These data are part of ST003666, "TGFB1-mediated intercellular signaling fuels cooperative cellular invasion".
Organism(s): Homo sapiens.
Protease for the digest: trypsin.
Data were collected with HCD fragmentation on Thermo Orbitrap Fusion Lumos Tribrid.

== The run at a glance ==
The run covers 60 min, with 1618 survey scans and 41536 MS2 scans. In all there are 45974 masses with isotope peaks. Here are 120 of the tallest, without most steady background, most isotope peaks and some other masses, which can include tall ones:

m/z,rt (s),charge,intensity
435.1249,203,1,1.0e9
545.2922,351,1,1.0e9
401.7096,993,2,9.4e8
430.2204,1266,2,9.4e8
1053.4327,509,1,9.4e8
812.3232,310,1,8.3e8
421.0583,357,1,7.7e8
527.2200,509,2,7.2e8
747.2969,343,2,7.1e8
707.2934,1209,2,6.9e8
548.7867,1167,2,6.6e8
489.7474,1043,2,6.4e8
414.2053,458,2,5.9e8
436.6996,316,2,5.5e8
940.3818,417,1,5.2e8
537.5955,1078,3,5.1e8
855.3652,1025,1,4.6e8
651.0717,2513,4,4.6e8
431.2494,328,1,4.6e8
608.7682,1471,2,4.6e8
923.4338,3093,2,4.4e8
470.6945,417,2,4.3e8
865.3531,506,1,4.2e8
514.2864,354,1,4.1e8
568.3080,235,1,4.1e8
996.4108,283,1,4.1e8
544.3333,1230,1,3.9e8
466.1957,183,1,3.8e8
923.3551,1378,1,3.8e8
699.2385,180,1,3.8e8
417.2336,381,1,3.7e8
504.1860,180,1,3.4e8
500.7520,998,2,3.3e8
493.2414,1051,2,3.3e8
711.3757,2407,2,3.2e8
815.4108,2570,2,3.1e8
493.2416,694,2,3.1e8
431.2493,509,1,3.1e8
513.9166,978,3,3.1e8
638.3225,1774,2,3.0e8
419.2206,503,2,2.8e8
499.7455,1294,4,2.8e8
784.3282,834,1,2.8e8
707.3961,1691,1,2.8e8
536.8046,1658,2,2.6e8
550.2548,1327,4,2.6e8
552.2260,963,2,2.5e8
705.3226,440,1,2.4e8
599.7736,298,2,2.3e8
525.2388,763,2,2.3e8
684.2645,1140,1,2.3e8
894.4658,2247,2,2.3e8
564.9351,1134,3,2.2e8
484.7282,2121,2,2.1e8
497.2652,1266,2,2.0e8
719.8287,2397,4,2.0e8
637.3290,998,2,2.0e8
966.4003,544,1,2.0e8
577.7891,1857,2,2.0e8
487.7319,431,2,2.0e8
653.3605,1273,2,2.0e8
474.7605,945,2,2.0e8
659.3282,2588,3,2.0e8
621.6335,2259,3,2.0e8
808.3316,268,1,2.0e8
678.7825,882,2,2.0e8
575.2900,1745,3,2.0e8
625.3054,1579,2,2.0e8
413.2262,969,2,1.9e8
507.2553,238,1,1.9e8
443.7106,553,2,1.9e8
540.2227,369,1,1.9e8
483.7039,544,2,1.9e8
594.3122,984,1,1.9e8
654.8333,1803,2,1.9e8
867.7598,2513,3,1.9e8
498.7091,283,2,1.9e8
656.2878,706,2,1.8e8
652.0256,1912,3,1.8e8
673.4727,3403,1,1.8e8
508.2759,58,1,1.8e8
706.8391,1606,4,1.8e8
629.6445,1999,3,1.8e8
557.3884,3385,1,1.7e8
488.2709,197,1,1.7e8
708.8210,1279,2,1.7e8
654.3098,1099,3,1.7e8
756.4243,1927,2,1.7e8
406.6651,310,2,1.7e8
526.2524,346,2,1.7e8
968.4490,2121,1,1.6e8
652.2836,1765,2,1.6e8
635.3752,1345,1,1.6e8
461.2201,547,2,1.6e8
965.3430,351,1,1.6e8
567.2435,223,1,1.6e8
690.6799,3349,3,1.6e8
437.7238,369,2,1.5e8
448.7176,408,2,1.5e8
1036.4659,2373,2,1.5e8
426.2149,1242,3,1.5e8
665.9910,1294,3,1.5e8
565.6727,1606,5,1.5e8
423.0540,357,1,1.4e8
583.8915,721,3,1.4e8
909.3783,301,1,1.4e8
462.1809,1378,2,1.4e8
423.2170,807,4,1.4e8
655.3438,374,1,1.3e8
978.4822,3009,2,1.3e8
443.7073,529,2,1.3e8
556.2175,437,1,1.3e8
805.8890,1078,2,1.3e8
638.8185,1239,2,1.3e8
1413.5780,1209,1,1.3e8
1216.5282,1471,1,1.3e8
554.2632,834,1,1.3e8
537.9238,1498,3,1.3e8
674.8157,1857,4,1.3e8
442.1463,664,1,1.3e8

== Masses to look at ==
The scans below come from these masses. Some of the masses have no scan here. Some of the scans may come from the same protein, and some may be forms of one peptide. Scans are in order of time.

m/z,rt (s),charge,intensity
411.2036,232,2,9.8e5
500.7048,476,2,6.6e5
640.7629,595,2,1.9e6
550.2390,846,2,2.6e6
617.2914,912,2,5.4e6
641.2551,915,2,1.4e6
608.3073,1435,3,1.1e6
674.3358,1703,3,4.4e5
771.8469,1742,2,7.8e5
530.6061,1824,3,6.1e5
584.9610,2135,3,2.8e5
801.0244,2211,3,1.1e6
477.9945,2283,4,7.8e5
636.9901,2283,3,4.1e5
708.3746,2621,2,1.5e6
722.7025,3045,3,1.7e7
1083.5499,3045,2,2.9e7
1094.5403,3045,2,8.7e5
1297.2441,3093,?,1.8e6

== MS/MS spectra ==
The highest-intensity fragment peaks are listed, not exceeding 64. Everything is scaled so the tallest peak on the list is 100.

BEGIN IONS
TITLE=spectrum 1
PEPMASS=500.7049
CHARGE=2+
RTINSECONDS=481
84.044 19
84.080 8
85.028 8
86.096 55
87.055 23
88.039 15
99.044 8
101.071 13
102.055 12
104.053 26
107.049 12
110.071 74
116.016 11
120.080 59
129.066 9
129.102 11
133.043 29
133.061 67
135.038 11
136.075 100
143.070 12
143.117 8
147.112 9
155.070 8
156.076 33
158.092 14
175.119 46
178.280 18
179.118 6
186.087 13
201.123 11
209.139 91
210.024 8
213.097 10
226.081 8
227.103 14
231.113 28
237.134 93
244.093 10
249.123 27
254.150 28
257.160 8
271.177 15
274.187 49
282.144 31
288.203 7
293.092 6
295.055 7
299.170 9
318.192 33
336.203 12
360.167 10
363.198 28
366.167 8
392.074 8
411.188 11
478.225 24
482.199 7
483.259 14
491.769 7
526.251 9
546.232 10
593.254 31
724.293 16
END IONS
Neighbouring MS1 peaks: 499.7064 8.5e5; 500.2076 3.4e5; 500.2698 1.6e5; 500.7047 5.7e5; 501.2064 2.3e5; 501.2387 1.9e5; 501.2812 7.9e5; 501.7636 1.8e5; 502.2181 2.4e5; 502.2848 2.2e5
Peak identities: 175.119 y_1, 363.198 y_3, 478.225 y_4, 593.254 y_5, 724.293 y_6, 158.092 y_1-NH3, 102.055 a_1, 249.123 a_2, 84.044 immonium E-H2O, 88.039 immonium D, 104.053 immonium M, 120.080 immonium F
ID: EFMDDTSR (highly likely)
Protein: Small ribosomal subunit protein eS28 (RPS28, P62857)

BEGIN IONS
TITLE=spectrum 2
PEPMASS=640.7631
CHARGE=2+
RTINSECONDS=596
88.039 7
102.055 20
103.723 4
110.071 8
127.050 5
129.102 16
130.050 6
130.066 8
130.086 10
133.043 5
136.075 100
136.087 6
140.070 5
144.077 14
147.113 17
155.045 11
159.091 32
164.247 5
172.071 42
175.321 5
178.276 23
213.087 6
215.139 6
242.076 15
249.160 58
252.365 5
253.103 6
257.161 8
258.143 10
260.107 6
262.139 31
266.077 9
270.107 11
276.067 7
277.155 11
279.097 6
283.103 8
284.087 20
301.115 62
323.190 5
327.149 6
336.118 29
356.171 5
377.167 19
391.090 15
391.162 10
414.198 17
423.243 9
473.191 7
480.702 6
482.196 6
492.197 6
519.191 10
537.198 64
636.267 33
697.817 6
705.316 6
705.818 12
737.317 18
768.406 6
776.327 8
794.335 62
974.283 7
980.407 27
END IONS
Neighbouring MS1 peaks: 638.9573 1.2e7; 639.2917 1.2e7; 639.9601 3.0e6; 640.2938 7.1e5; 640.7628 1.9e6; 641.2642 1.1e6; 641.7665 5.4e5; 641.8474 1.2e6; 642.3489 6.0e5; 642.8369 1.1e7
Peak identities: 147.113 y_1, 262.139 y_2, 377.167 y_3, 537.198 y_4, 636.267 y_5, 737.317 y_6, 794.335 y_7, 980.407 y_8, 172.071 b_2, 301.115 b_3, 129.102 y_1-H2O, 130.086 y_1-NH3, 519.191 y_4-H2O, 776.327 y_7-H2O, 482.196 y_8-NH3²⁺, 155.045 b_2-NH3, 283.103 b_3-H2O, 284.087 b_3-NH3, 144.077 a_2, 258.143 internal GTV, 260.107 internal VC[+57.0215], 276.067 internal C[+57.0215]D, 391.090 internal C[+57.0215]DD, 88.039 immonium D, 102.055 immonium E, 133.043 immonium C(cam), 159.091 immonium W
ID: NGEWGTVC[+57.0215]DDK (almost certain)
Protein: Lysyl oxidase homolog 2 (LOXL2, Q9Y4K0)

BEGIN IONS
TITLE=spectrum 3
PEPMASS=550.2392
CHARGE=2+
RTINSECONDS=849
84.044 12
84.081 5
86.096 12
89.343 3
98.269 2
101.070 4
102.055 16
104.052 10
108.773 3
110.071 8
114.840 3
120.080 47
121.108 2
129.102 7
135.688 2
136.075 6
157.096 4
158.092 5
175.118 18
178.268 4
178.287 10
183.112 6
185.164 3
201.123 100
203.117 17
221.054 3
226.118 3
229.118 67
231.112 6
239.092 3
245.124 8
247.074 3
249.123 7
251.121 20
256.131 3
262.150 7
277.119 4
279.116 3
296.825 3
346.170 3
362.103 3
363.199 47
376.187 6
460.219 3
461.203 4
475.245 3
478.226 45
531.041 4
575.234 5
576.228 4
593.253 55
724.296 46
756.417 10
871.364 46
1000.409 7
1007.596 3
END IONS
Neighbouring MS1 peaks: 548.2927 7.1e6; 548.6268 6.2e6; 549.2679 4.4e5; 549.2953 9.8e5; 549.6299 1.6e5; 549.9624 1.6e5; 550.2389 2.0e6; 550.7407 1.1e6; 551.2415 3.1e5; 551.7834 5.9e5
Compared with scan 1, the neutral mass is about 99.07 Da heavier. Recurring here: that scan's y_1, y_3, y_4, y_5 and y_6.
Peak identities: 175.118 y_1, 262.150 y_2, 363.199 y_3, 478.226 y_4, 593.253 y_5, 724.296 y_6, 871.364 y_7, 1000.409 y_8, 229.118 b_2, 376.187 b_3, 158.092 y_1-NH3, 245.124 y_2-NH3, 346.170 y_3-NH3, 460.219 y_4-H2O, 461.203 y_4-NH3, 576.228 y_5-NH3, 201.123 a_2, 247.074 internal MD, 249.123 internal EF-CO, 251.121 internal FM-CO, 277.119 internal EF, 279.116 internal FM, 362.103 internal MDD, 84.044 immonium E-H2O, 102.055 immonium E, 104.052 immonium M, 120.080 immonium F
ID: VEFMDDTSR (almost certain)
Protein: Small ribosomal subunit protein eS28 (RPS28, P62857)

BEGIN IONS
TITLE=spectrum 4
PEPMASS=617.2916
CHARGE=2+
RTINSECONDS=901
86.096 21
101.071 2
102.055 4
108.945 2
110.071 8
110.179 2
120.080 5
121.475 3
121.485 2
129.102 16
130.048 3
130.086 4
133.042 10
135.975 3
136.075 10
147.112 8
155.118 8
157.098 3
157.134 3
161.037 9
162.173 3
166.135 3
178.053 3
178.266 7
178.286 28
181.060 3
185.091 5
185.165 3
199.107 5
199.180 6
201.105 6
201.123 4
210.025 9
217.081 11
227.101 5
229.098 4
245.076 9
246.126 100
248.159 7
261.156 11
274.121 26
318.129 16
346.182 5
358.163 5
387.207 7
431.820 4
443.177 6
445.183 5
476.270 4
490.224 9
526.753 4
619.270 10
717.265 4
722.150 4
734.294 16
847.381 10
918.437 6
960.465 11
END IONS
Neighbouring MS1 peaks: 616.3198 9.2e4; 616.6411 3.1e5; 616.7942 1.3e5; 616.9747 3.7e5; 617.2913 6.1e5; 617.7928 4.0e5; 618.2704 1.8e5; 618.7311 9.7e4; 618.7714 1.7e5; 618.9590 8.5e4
Peak identities: 147.112 y_1, 261.156 y_2, 490.224 y_4, 619.270 y_5, 734.294 y_6, 847.381 y_7, 960.465 y_8, 274.121 b_2, 387.207 b_3, 129.102 y_1-H2O, 130.086 y_1-NH3, 717.265 y_6-NH3, 133.042 a_1, 246.126 a_2, 217.081 internal DE-CO, 245.076 internal DE, 358.163 internal IDE, 86.096 immonium L/I, 102.055 immonium E
ID: C[+57.0215]ILIDENDNK (almost certain)
Protein: Isopentenyl-diphosphate Delta-isomerase 1 (IDI1, Q13907)

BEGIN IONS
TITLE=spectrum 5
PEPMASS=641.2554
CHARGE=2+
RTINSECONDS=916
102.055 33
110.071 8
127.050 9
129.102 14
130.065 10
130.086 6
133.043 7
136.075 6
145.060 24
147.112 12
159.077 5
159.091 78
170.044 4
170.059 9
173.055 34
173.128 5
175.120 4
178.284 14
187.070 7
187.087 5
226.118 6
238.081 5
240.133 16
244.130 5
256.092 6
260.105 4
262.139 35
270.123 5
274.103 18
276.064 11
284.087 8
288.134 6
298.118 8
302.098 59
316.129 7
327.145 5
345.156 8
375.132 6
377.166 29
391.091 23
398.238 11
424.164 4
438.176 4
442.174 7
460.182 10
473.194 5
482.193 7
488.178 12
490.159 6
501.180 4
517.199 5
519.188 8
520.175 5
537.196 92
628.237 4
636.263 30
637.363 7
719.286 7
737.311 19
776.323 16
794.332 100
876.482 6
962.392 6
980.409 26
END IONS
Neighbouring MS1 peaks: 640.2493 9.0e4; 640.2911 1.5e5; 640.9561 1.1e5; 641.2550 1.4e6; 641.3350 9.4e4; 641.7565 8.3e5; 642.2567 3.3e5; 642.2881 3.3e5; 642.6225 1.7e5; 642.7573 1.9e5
Compared with scan 2, this peptide measures about 0.98 Da heavier. Shared peaks include that scan's y_1, y_2, y_3, y_4, y_5, y_6, y_7 and y_8. Moved by the same mass: scan 2's b_2 to 173.055, b_3 to 302.098.
Peak identities: 147.112 y_1, 262.139 y_2, 377.166 y_3, 537.196 y_4, 636.263 y_5, 737.311 y_6, 794.332 y_7, 980.409 y_8, 173.055 b_2, 302.098 b_3, 488.178 b_4, 129.102 y_1-H2O, 130.086 y_1-NH3, 244.130 y_2-H2O, 519.188 y_4-H2O, 520.175 y_4-NH3, 776.323 y_7-H2O, 962.392 y_8-H2O, 482.193 y_8-NH3²⁺, 284.087 b_3-H2O, 628.237 b_6-H2O, 145.060 a_2, 274.103 a_3, 460.182 a_4, 159.077 internal GT, 187.070 internal GE, 260.105 internal VC[+57.0215], 276.064 internal C[+57.0215]D, 288.134 internal EW-CO, 298.118 internal EW-H2O, 316.129 internal EW, 327.145 internal WGT-H2O, 345.156 internal WGT, 375.132 internal VC[+57.0215]D, 391.091 internal C[+57.0215]DD, 490.159 internal VC[+57.0215]DD, 102.055 immonium E, 133.043 immonium C(cam), 159.091 immonium W
ID: N[+0.9840]GEWGTVC[+57.0215]DDK (almost certain)
Protein: Lysyl oxidase homolog 2 (LOXL2, Q9Y4K0)

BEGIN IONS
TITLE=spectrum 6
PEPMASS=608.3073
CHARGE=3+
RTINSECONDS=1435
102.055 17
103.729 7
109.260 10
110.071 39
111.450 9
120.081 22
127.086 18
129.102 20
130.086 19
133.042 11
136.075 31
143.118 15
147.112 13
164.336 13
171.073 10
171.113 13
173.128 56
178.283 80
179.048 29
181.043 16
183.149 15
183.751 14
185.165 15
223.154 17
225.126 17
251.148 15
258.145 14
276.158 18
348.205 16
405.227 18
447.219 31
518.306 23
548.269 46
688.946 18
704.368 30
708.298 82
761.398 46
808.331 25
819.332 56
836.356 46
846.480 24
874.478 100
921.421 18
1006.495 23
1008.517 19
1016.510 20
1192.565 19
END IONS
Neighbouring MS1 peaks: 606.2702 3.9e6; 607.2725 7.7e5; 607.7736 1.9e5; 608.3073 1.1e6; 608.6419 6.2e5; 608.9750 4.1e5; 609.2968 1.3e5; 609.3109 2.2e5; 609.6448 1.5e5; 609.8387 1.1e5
Peak identities: 147.112 y_1, 276.158 y_2, 447.219 y_4, 548.269 y_5, 708.298 y_6, 836.356 y_7, 171.113 b_2, 518.306 b_5, 874.478 b_8, 129.102 y_1-H2O, 130.086 y_1-NH3, 258.145 y_2-H2O, 819.332 y_7-NH3, 143.118 a_2, 846.480 a_8, 223.154 internal IH-CO, 251.148 internal IH, 348.205 internal PIH, 405.227 internal GPIH, 704.368 internal PIHLNE, 102.055 immonium E, 110.071 immonium H, 133.042 immonium C(cam)
ID: IGPIHLNEIQC[+57.0215]TGNEK (almost certain)
Protein: Lysyl oxidase homolog 2 (LOXL2, Q9Y4K0)

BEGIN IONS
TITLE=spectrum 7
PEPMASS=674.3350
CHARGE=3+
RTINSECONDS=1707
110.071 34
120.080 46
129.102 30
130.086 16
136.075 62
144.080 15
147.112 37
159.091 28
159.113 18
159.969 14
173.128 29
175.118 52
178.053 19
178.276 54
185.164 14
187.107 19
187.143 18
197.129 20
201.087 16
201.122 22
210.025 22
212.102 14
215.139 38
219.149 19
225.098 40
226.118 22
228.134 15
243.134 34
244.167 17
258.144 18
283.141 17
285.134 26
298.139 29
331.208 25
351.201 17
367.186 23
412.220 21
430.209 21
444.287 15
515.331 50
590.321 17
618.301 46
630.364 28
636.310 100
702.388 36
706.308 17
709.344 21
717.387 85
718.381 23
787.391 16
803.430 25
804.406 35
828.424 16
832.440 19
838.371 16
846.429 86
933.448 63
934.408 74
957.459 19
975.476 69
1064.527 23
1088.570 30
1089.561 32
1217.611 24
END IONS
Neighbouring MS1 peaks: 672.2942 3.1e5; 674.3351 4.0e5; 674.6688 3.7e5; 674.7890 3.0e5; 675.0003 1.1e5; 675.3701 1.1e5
Peak identities: 175.118 y_1, 331.208 y_3, 444.287 y_4, 515.331 y_5, 630.364 y_6, 717.387 y_7, 846.429 y_8, 975.476 y_9, 1088.570 y_10, 1217.611 y_11, 225.098 b_2, 636.310 b_6, 367.186 b_7²⁺, 804.406 b_8, 933.448 b_9, 828.424 y_8-H2O, 957.459 y_9-H2O, 618.301 b_6-H2O, 173.128 internal LS-CO, 201.087 internal AE, 201.122 internal LS, 212.102 internal NP, 215.139 internal EL-CO, 243.134 internal EL, 283.141 internal NPA, 298.139 internal PAE, 412.220 internal PLSN, 110.071 immonium H
ID: SHPLSNPAELEESDALGVR (almost certain)
Protein: Isopentenyl-diphosphate Delta-isomerase 1 (IDI1, Q13907)

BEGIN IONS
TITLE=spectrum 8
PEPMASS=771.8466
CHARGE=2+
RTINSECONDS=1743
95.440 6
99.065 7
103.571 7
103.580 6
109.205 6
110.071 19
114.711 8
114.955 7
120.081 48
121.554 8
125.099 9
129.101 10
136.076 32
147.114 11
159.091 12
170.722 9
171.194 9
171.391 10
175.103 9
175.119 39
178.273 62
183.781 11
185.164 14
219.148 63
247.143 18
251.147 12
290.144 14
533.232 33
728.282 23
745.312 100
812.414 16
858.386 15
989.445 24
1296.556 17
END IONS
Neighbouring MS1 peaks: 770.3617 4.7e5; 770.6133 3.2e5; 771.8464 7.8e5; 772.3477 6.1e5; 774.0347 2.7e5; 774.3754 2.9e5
Peak identities: 175.119 y_1, 290.144 y_2, 533.232 y_4, 745.312 y_6, 858.386 y_7, 989.445 y_8, 1296.556 y_11, 247.143 b_2, 728.282 y_6-NH3, 219.148 a_2, 120.081 immonium F, 136.076 immonium Y
ID: FVGSYMIPDNEDR (almost certain)
Protein: Semaphorin-3E (SEMA3E, O15041)

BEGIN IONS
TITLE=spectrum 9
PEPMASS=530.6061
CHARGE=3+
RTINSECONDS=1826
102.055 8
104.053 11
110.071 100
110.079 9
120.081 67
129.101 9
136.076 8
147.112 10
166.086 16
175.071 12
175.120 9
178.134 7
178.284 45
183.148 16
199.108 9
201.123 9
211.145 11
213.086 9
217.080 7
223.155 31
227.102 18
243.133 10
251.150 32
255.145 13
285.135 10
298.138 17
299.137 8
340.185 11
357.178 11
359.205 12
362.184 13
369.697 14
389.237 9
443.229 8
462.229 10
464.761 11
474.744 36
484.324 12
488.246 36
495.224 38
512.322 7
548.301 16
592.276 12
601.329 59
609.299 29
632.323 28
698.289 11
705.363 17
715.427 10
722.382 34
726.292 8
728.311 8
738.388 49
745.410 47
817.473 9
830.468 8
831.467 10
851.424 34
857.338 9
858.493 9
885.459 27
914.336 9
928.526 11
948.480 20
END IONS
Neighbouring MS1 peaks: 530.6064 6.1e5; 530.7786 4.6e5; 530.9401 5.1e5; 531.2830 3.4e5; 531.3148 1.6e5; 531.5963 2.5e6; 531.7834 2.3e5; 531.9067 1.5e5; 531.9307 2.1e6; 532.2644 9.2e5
Peak identities: 175.120 y_1, 359.205 y_3, 488.246 y_4, 601.329 y_5, 738.388 y_6, 369.697 y_6²⁺, 885.459 y_7, 443.229 y_7²⁺, 548.301 y_9²⁺, 251.150 b_2, 495.224 b_4, 592.276 b_5, 705.363 b_6, 255.145 y_2-NH3, 362.184 b_3-H2O, 223.155 a_2, 183.148 internal PL-CO, 211.145 internal PL, 213.086 internal DP, 217.080 internal ES, 243.133 internal LE, 285.135 internal FH, 102.055 immonium E, 110.071 immonium H, 120.081 immonium F
ID: HLEDPLFHLESPR (almost certain)
Protein: Semaphorin-3E (SEMA3E, O15041)

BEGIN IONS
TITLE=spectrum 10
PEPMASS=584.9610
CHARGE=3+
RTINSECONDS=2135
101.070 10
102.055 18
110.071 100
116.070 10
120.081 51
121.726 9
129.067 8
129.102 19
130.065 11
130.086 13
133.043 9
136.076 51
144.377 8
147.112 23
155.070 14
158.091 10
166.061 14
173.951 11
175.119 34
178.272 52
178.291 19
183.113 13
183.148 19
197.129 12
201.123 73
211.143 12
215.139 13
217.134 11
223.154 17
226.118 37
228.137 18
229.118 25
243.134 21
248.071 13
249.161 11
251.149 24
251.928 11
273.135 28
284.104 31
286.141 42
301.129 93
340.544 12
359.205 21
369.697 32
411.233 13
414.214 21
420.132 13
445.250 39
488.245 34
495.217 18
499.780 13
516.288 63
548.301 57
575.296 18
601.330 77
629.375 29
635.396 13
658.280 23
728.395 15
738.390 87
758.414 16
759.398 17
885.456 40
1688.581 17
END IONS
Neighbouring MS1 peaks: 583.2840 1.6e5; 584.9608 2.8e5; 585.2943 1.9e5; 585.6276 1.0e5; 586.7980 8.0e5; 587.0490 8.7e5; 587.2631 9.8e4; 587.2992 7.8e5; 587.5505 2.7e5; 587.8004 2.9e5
Against scan 9, the neutral mass is about 163.06 Da heavier. Recurring here: scan 9's y_1, y_3, y_4, y_5, y_6, y_6²⁺, y_7 and y_9²⁺. Shifted by that mass: that scan's b_2 to 414.214 (b_3 here), b_4 to 658.280 (b_5 here).
Peak identities: 175.119 y_1, 359.205 y_3, 488.245 y_4, 601.330 y_5, 738.390 y_6, 369.697 y_6²⁺, 885.456 y_7, 499.780 y_8²⁺, 548.301 y_9²⁺, 301.129 b_2, 414.214 b_3, 658.280 b_5, 158.091 y_1-NH3, 273.135 a_2, 183.148 internal PL-CO, 211.143 internal PL, 215.139 internal LE-CO, 223.154 internal HL-CO, 243.134 internal LE, 251.149 internal HL, 495.217 internal HLED, 102.055 immonium E, 110.071 immonium H, 120.081 immonium F, 136.076 immonium Y
ID: YHLEDPLFHLESPR (almost certain)
Protein: Semaphorin-3E (SEMA3E, O15041)

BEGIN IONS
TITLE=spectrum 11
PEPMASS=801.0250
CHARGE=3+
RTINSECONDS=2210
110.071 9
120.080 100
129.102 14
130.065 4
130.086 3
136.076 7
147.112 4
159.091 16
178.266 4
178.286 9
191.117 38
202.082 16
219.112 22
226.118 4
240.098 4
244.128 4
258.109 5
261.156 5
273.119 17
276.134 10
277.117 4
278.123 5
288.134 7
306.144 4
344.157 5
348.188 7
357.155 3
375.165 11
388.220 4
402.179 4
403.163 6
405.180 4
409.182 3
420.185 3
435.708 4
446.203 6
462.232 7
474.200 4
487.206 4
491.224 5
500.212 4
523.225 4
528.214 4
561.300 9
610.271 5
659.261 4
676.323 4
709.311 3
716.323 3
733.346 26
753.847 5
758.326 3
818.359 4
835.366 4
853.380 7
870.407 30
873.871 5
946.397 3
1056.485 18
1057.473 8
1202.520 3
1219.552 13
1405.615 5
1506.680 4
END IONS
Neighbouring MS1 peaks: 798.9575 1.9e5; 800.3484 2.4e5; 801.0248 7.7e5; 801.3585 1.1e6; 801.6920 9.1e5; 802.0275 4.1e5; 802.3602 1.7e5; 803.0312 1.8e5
Peak identities: 147.112 y_1, 261.156 y_2, 348.188 y_3, 462.232 y_4, 561.300 y_5, 676.323 y_6, 733.346 y_7, 870.407 y_8, 435.708 y_8²⁺, 1056.485 y_9, 1219.552 y_10, 610.271 y_10²⁺, 1405.615 y_11, 1506.680 y_12, 753.847 y_12²⁺, 818.359 y_13²⁺, 219.112 b_2, 306.144 b_3, 420.185 b_4, 491.224 b_5, 129.102 y_1-H2O, 130.086 y_1-NH3, 244.128 y_2-NH3, 716.323 y_7-NH3, 853.380 y_8-NH3, 1202.520 y_10-NH3, 873.871 y_14-NH3²⁺, 288.134 b_3-H2O, 402.179 b_4-H2O, 403.163 b_4-NH3, 474.200 b_5-NH3, 191.117 a_2, 202.082 internal SN, 240.098 internal QE-H2O, 258.109 internal QE, 273.119 internal ASN, 276.134 internal FQ, 344.157 internal ASNA, 405.180 internal FQE, 409.182 internal HGDV, 487.206 internal YWH, 110.071 immonium H, 120.080 immonium F, 136.076 immonium Y, 159.091 immonium W
ID: FASNAFQETWYWHGDVNSNK (almost certain)
Protein: Lysyl oxidase homolog 2 (LOXL2, Q9Y4K0)

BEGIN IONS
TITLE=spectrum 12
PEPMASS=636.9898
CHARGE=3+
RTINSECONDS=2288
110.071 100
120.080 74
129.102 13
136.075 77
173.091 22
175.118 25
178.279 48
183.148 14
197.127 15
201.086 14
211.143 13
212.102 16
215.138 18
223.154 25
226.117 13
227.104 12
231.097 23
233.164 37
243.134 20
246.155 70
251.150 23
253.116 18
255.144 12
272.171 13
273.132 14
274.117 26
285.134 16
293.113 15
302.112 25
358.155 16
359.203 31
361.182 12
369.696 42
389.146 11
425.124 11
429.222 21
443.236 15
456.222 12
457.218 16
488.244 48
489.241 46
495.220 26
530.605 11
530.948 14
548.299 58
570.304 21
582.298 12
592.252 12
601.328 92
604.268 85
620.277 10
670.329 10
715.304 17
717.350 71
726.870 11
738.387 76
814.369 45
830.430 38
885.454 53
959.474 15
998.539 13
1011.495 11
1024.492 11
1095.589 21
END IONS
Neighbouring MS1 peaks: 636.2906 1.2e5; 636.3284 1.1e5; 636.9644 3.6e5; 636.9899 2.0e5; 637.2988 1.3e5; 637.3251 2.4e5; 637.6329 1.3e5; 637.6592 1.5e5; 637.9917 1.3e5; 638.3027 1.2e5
Compared with scan 10, the neutral mass is about 156.09 Da heavier. Shared peaks include scan 10's y_1, y_3, y_4, y_5, y_6, y_6²⁺, y_7 and y_9²⁺. Moved by the same mass: scan 10's b_2 to 457.218 (b_4 here), b_3 to 570.304 (b_5 here), b_5 to 814.369 (b_7 here).
Peak identities: 175.118 y_1, 272.171 y_2, 359.203 y_3, 488.244 y_4, 601.328 y_5, 738.387 y_6, 369.696 y_6²⁺, 885.454 y_7, 443.236 y_7²⁺, 998.539 y_8, 1095.589 y_9, 548.299 y_9²⁺, 670.329 y_11²⁺, 726.870 y_12²⁺, 530.605 y_13³⁺, 457.218 b_4, 570.304 b_5, 814.369 b_7, 255.144 y_2-NH3, 361.182 y_6-NH3²⁺, 129.102 a_2, 429.222 a_4, 183.148 internal PL-CO, 211.143 internal PL, 215.138 internal LE-CO, 223.154 internal HL-CO, 243.134 internal LE, 251.150 internal HL, 285.134 internal FH, 495.220 internal HLED, 110.071 immonium H, 120.080 immonium F, 136.075 immonium Y
ID: VGYHLEDPLFHLESPR (almost certain)
Protein: Semaphorin-3E (SEMA3E, O15041)

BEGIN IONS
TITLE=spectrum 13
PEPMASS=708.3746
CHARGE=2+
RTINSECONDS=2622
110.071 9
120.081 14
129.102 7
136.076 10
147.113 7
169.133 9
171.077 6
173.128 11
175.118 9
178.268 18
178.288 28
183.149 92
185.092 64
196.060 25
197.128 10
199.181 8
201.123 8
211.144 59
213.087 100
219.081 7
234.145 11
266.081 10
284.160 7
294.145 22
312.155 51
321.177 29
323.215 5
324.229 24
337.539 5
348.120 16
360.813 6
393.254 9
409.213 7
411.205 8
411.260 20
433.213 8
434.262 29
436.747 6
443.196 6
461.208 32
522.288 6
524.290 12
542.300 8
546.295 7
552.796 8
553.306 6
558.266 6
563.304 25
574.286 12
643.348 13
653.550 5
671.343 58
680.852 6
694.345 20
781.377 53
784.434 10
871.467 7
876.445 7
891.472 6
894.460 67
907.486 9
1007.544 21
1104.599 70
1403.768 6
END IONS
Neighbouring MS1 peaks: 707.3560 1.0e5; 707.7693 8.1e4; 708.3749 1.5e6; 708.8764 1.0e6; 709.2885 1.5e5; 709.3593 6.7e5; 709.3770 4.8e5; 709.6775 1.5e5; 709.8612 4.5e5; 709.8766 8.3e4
Peak identities: 147.113 y_1, 234.145 y_2, 321.177 y_3, 434.262 y_4, 563.304 y_5, 694.345 y_6, 781.377 y_7, 894.460 y_8, 1007.544 y_9, 1104.599 y_10, 552.796 y_10²⁺, 213.087 b_2, 312.155 b_3, 409.213 b_4, 522.288 b_5, 129.102 y_1-H2O, 876.445 y_8-H2O, 294.145 b_3-H2O, 185.092 a_2, 284.160 a_3, 169.133 internal PV-CO, 173.128 internal IS-CO, 183.149 internal PI-CO, 197.128 internal PV, 201.123 internal IS, 211.144 internal PI, 219.081 internal SM, 324.229 internal PII, 348.120 internal SME, 411.260 internal PIIS, 461.208 internal ISME, 542.300 internal PIISM, 671.343 internal PIISME
ID: DPVPIISMEISSK (almost certain)
Protein: Semaphorin-3E (SEMA3E, O15041)

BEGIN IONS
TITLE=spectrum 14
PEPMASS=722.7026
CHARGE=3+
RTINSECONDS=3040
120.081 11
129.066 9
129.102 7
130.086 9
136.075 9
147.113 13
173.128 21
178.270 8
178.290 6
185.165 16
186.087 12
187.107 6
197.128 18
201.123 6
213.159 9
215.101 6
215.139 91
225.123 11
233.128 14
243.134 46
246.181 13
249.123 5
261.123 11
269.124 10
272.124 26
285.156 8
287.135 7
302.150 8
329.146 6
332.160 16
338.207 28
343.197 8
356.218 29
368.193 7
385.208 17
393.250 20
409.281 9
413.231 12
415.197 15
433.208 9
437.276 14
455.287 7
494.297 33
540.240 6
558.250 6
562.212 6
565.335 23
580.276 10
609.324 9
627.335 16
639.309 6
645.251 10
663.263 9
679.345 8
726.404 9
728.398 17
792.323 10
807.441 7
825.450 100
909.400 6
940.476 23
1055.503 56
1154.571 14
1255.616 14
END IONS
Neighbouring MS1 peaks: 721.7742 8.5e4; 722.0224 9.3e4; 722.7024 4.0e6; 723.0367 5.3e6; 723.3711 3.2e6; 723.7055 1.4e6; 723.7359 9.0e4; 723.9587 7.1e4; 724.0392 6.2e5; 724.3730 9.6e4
Peak identities: 147.113 y_1, 246.181 y_2, 393.250 y_3, 197.128 y_3²⁺, 494.297 y_4, 565.335 y_5, 728.398 y_6, 825.450 y_7, 413.231 y_7²⁺, 940.476 y_8, 1055.503 y_9, 1154.571 y_10, 1255.616 y_11, 243.134 b_2, 356.218 b_3, 455.287 b_4, 627.335 b_6, 726.404 b_7, 129.102 y_1-H2O, 130.086 y_1-NH3, 807.441 y_7-H2O, 225.123 b_2-H2O, 338.207 b_3-H2O, 437.276 b_4-H2O, 609.324 b_6-H2O, 215.139 a_2, 173.128 internal TV-CO, 185.165 internal LV-CO, 186.087 internal GQ, 187.107 internal DV-CO, 201.123 internal TV, 213.159 internal LV, 215.101 internal DV, 233.128 internal PY-CO, 249.123 internal TF, 261.123 internal PY, 269.124 internal GQT-H2O, 272.124 internal VGD, 285.156 internal VGQ, 287.135 internal GQT, 329.146 internal GDVG, 332.160 internal PYA, 385.208 internal LVGD, 433.208 internal PYAT, 580.276 internal PYATF, 679.345 internal PYATFV, 120.081 immonium F, 136.075 immonium Y
ID: EILVGDVGQTVDDPYATFVK (almost certain)
Protein: Cofilin-1 (CFL1, P23528)

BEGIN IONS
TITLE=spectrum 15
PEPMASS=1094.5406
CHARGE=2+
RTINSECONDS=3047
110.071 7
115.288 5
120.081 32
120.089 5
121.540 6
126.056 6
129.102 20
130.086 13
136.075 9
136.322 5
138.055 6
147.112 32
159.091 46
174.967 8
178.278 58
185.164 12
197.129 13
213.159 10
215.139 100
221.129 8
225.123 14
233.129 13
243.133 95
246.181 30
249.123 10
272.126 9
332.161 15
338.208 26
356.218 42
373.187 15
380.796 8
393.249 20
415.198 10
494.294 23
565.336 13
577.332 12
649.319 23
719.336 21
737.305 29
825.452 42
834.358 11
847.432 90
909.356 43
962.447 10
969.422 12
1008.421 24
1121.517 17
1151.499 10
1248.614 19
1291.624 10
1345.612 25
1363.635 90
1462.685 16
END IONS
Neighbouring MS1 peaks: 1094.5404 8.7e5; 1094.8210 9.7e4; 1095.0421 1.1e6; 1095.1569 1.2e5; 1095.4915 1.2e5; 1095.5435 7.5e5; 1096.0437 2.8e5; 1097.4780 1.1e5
Relative to scan 14, this peptide measures about 21.98 Da heavier. The peaks in common include that scan's b_2, b_3, y_1, y_2, y_3, y_4, y_5 and y_7. Shifted by that mass: scan 14's y_8 to 962.447.
Peak identities: 147.112 y_1, 246.181 y_2, 393.249 y_3, 494.294 y_4, 565.336 y_5, 825.452 y_7, 962.447 y_8, 1462.685 y_13, 243.133 b_2, 356.218 b_3, 1363.635 b_13, 129.102 y_1-H2O, 130.086 y_1-NH3, 225.123 b_2-H2O, 338.208 b_3-H2O, 1345.612 b_13-H2O, 215.139 a_2, 185.164 internal LV-CO, 213.159 internal LV, 221.129 internal TF-CO, 249.123 internal TF, 272.126 internal VGD, 332.161 internal PYA, 120.081 immonium F, 136.075 immonium Y
ID: EILVGDVGQTVDDPYATFVK with a sodium ion in place of a proton (+21.982 Da); the site is not settled (highly likely)
Protein: Cofilin-1 (CFL1, P23528)

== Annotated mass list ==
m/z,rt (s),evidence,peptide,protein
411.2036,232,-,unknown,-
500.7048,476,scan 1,EFMDDTSR,RPS28
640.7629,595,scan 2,NGEWGTVC[+57.0215]DDK,LOXL2
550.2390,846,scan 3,VEFMDDTSR,RPS28
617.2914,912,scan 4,C[+57.0215]ILIDENDNK,IDI1
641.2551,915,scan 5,N[+0.9840]GEWGTVC[+57.0215]DDK,LOXL2
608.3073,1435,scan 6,IGPIHLNEIQC[+57.0215]TGNEK,LOXL2
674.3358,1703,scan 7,SHPLSNPAELEESDALGVR,IDI1
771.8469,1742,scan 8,FVGSYMIPDNEDR,SEMA3E
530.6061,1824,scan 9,HLEDPLFHLESPR,SEMA3E
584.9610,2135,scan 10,YHLEDPLFHLESPR,SEMA3E
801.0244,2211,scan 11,FASNAFQETWYWHGDVNSNK,LOXL2
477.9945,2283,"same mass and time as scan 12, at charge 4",VGYHLEDPLFHLESPR,SEMA3E
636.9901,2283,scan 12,VGYHLEDPLFHLESPR,SEMA3E
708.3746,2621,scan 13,DPVPIISMEISSK,SEMA3E
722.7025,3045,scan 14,EILVGDVGQTVDDPYATFVK,CFL1
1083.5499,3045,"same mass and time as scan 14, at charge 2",EILVGDVGQTVDDPYATFVK,CFL1
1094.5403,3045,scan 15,"EILVGDVGQTVDDPYATFVK plus a sodium ion in place of a proton (+21.982 Da), site not determined",CFL1
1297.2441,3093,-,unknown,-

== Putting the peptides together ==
- Scans 1 and 3: 2 peptides of Small ribosomal subunit protein eS28 (RPS28, P62857). These scans cover residues 32-40 of its 69 residues.
- Scans 2, 5, 6 and 11: 3 peptides of Lysyl oxidase homolog 2 (LOXL2, Q9Y4K0). These scans cover residues 344-354, 385-400 and 484-503 of its 774 residues.
- Scans 4 and 7: 2 peptides of Isopentenyl-diphosphate Delta-isomerase 1 (IDI1, Q13907). These scans cover residues 21-30 and 87-105 of its 227 residues.
- Scans 8, 9, 10, 12 and 13: 5 peptides of Semaphorin-3E (SEMA3E, O15041). These scans cover residues 147-162, 227-239 and 487-499 of its 775 residues.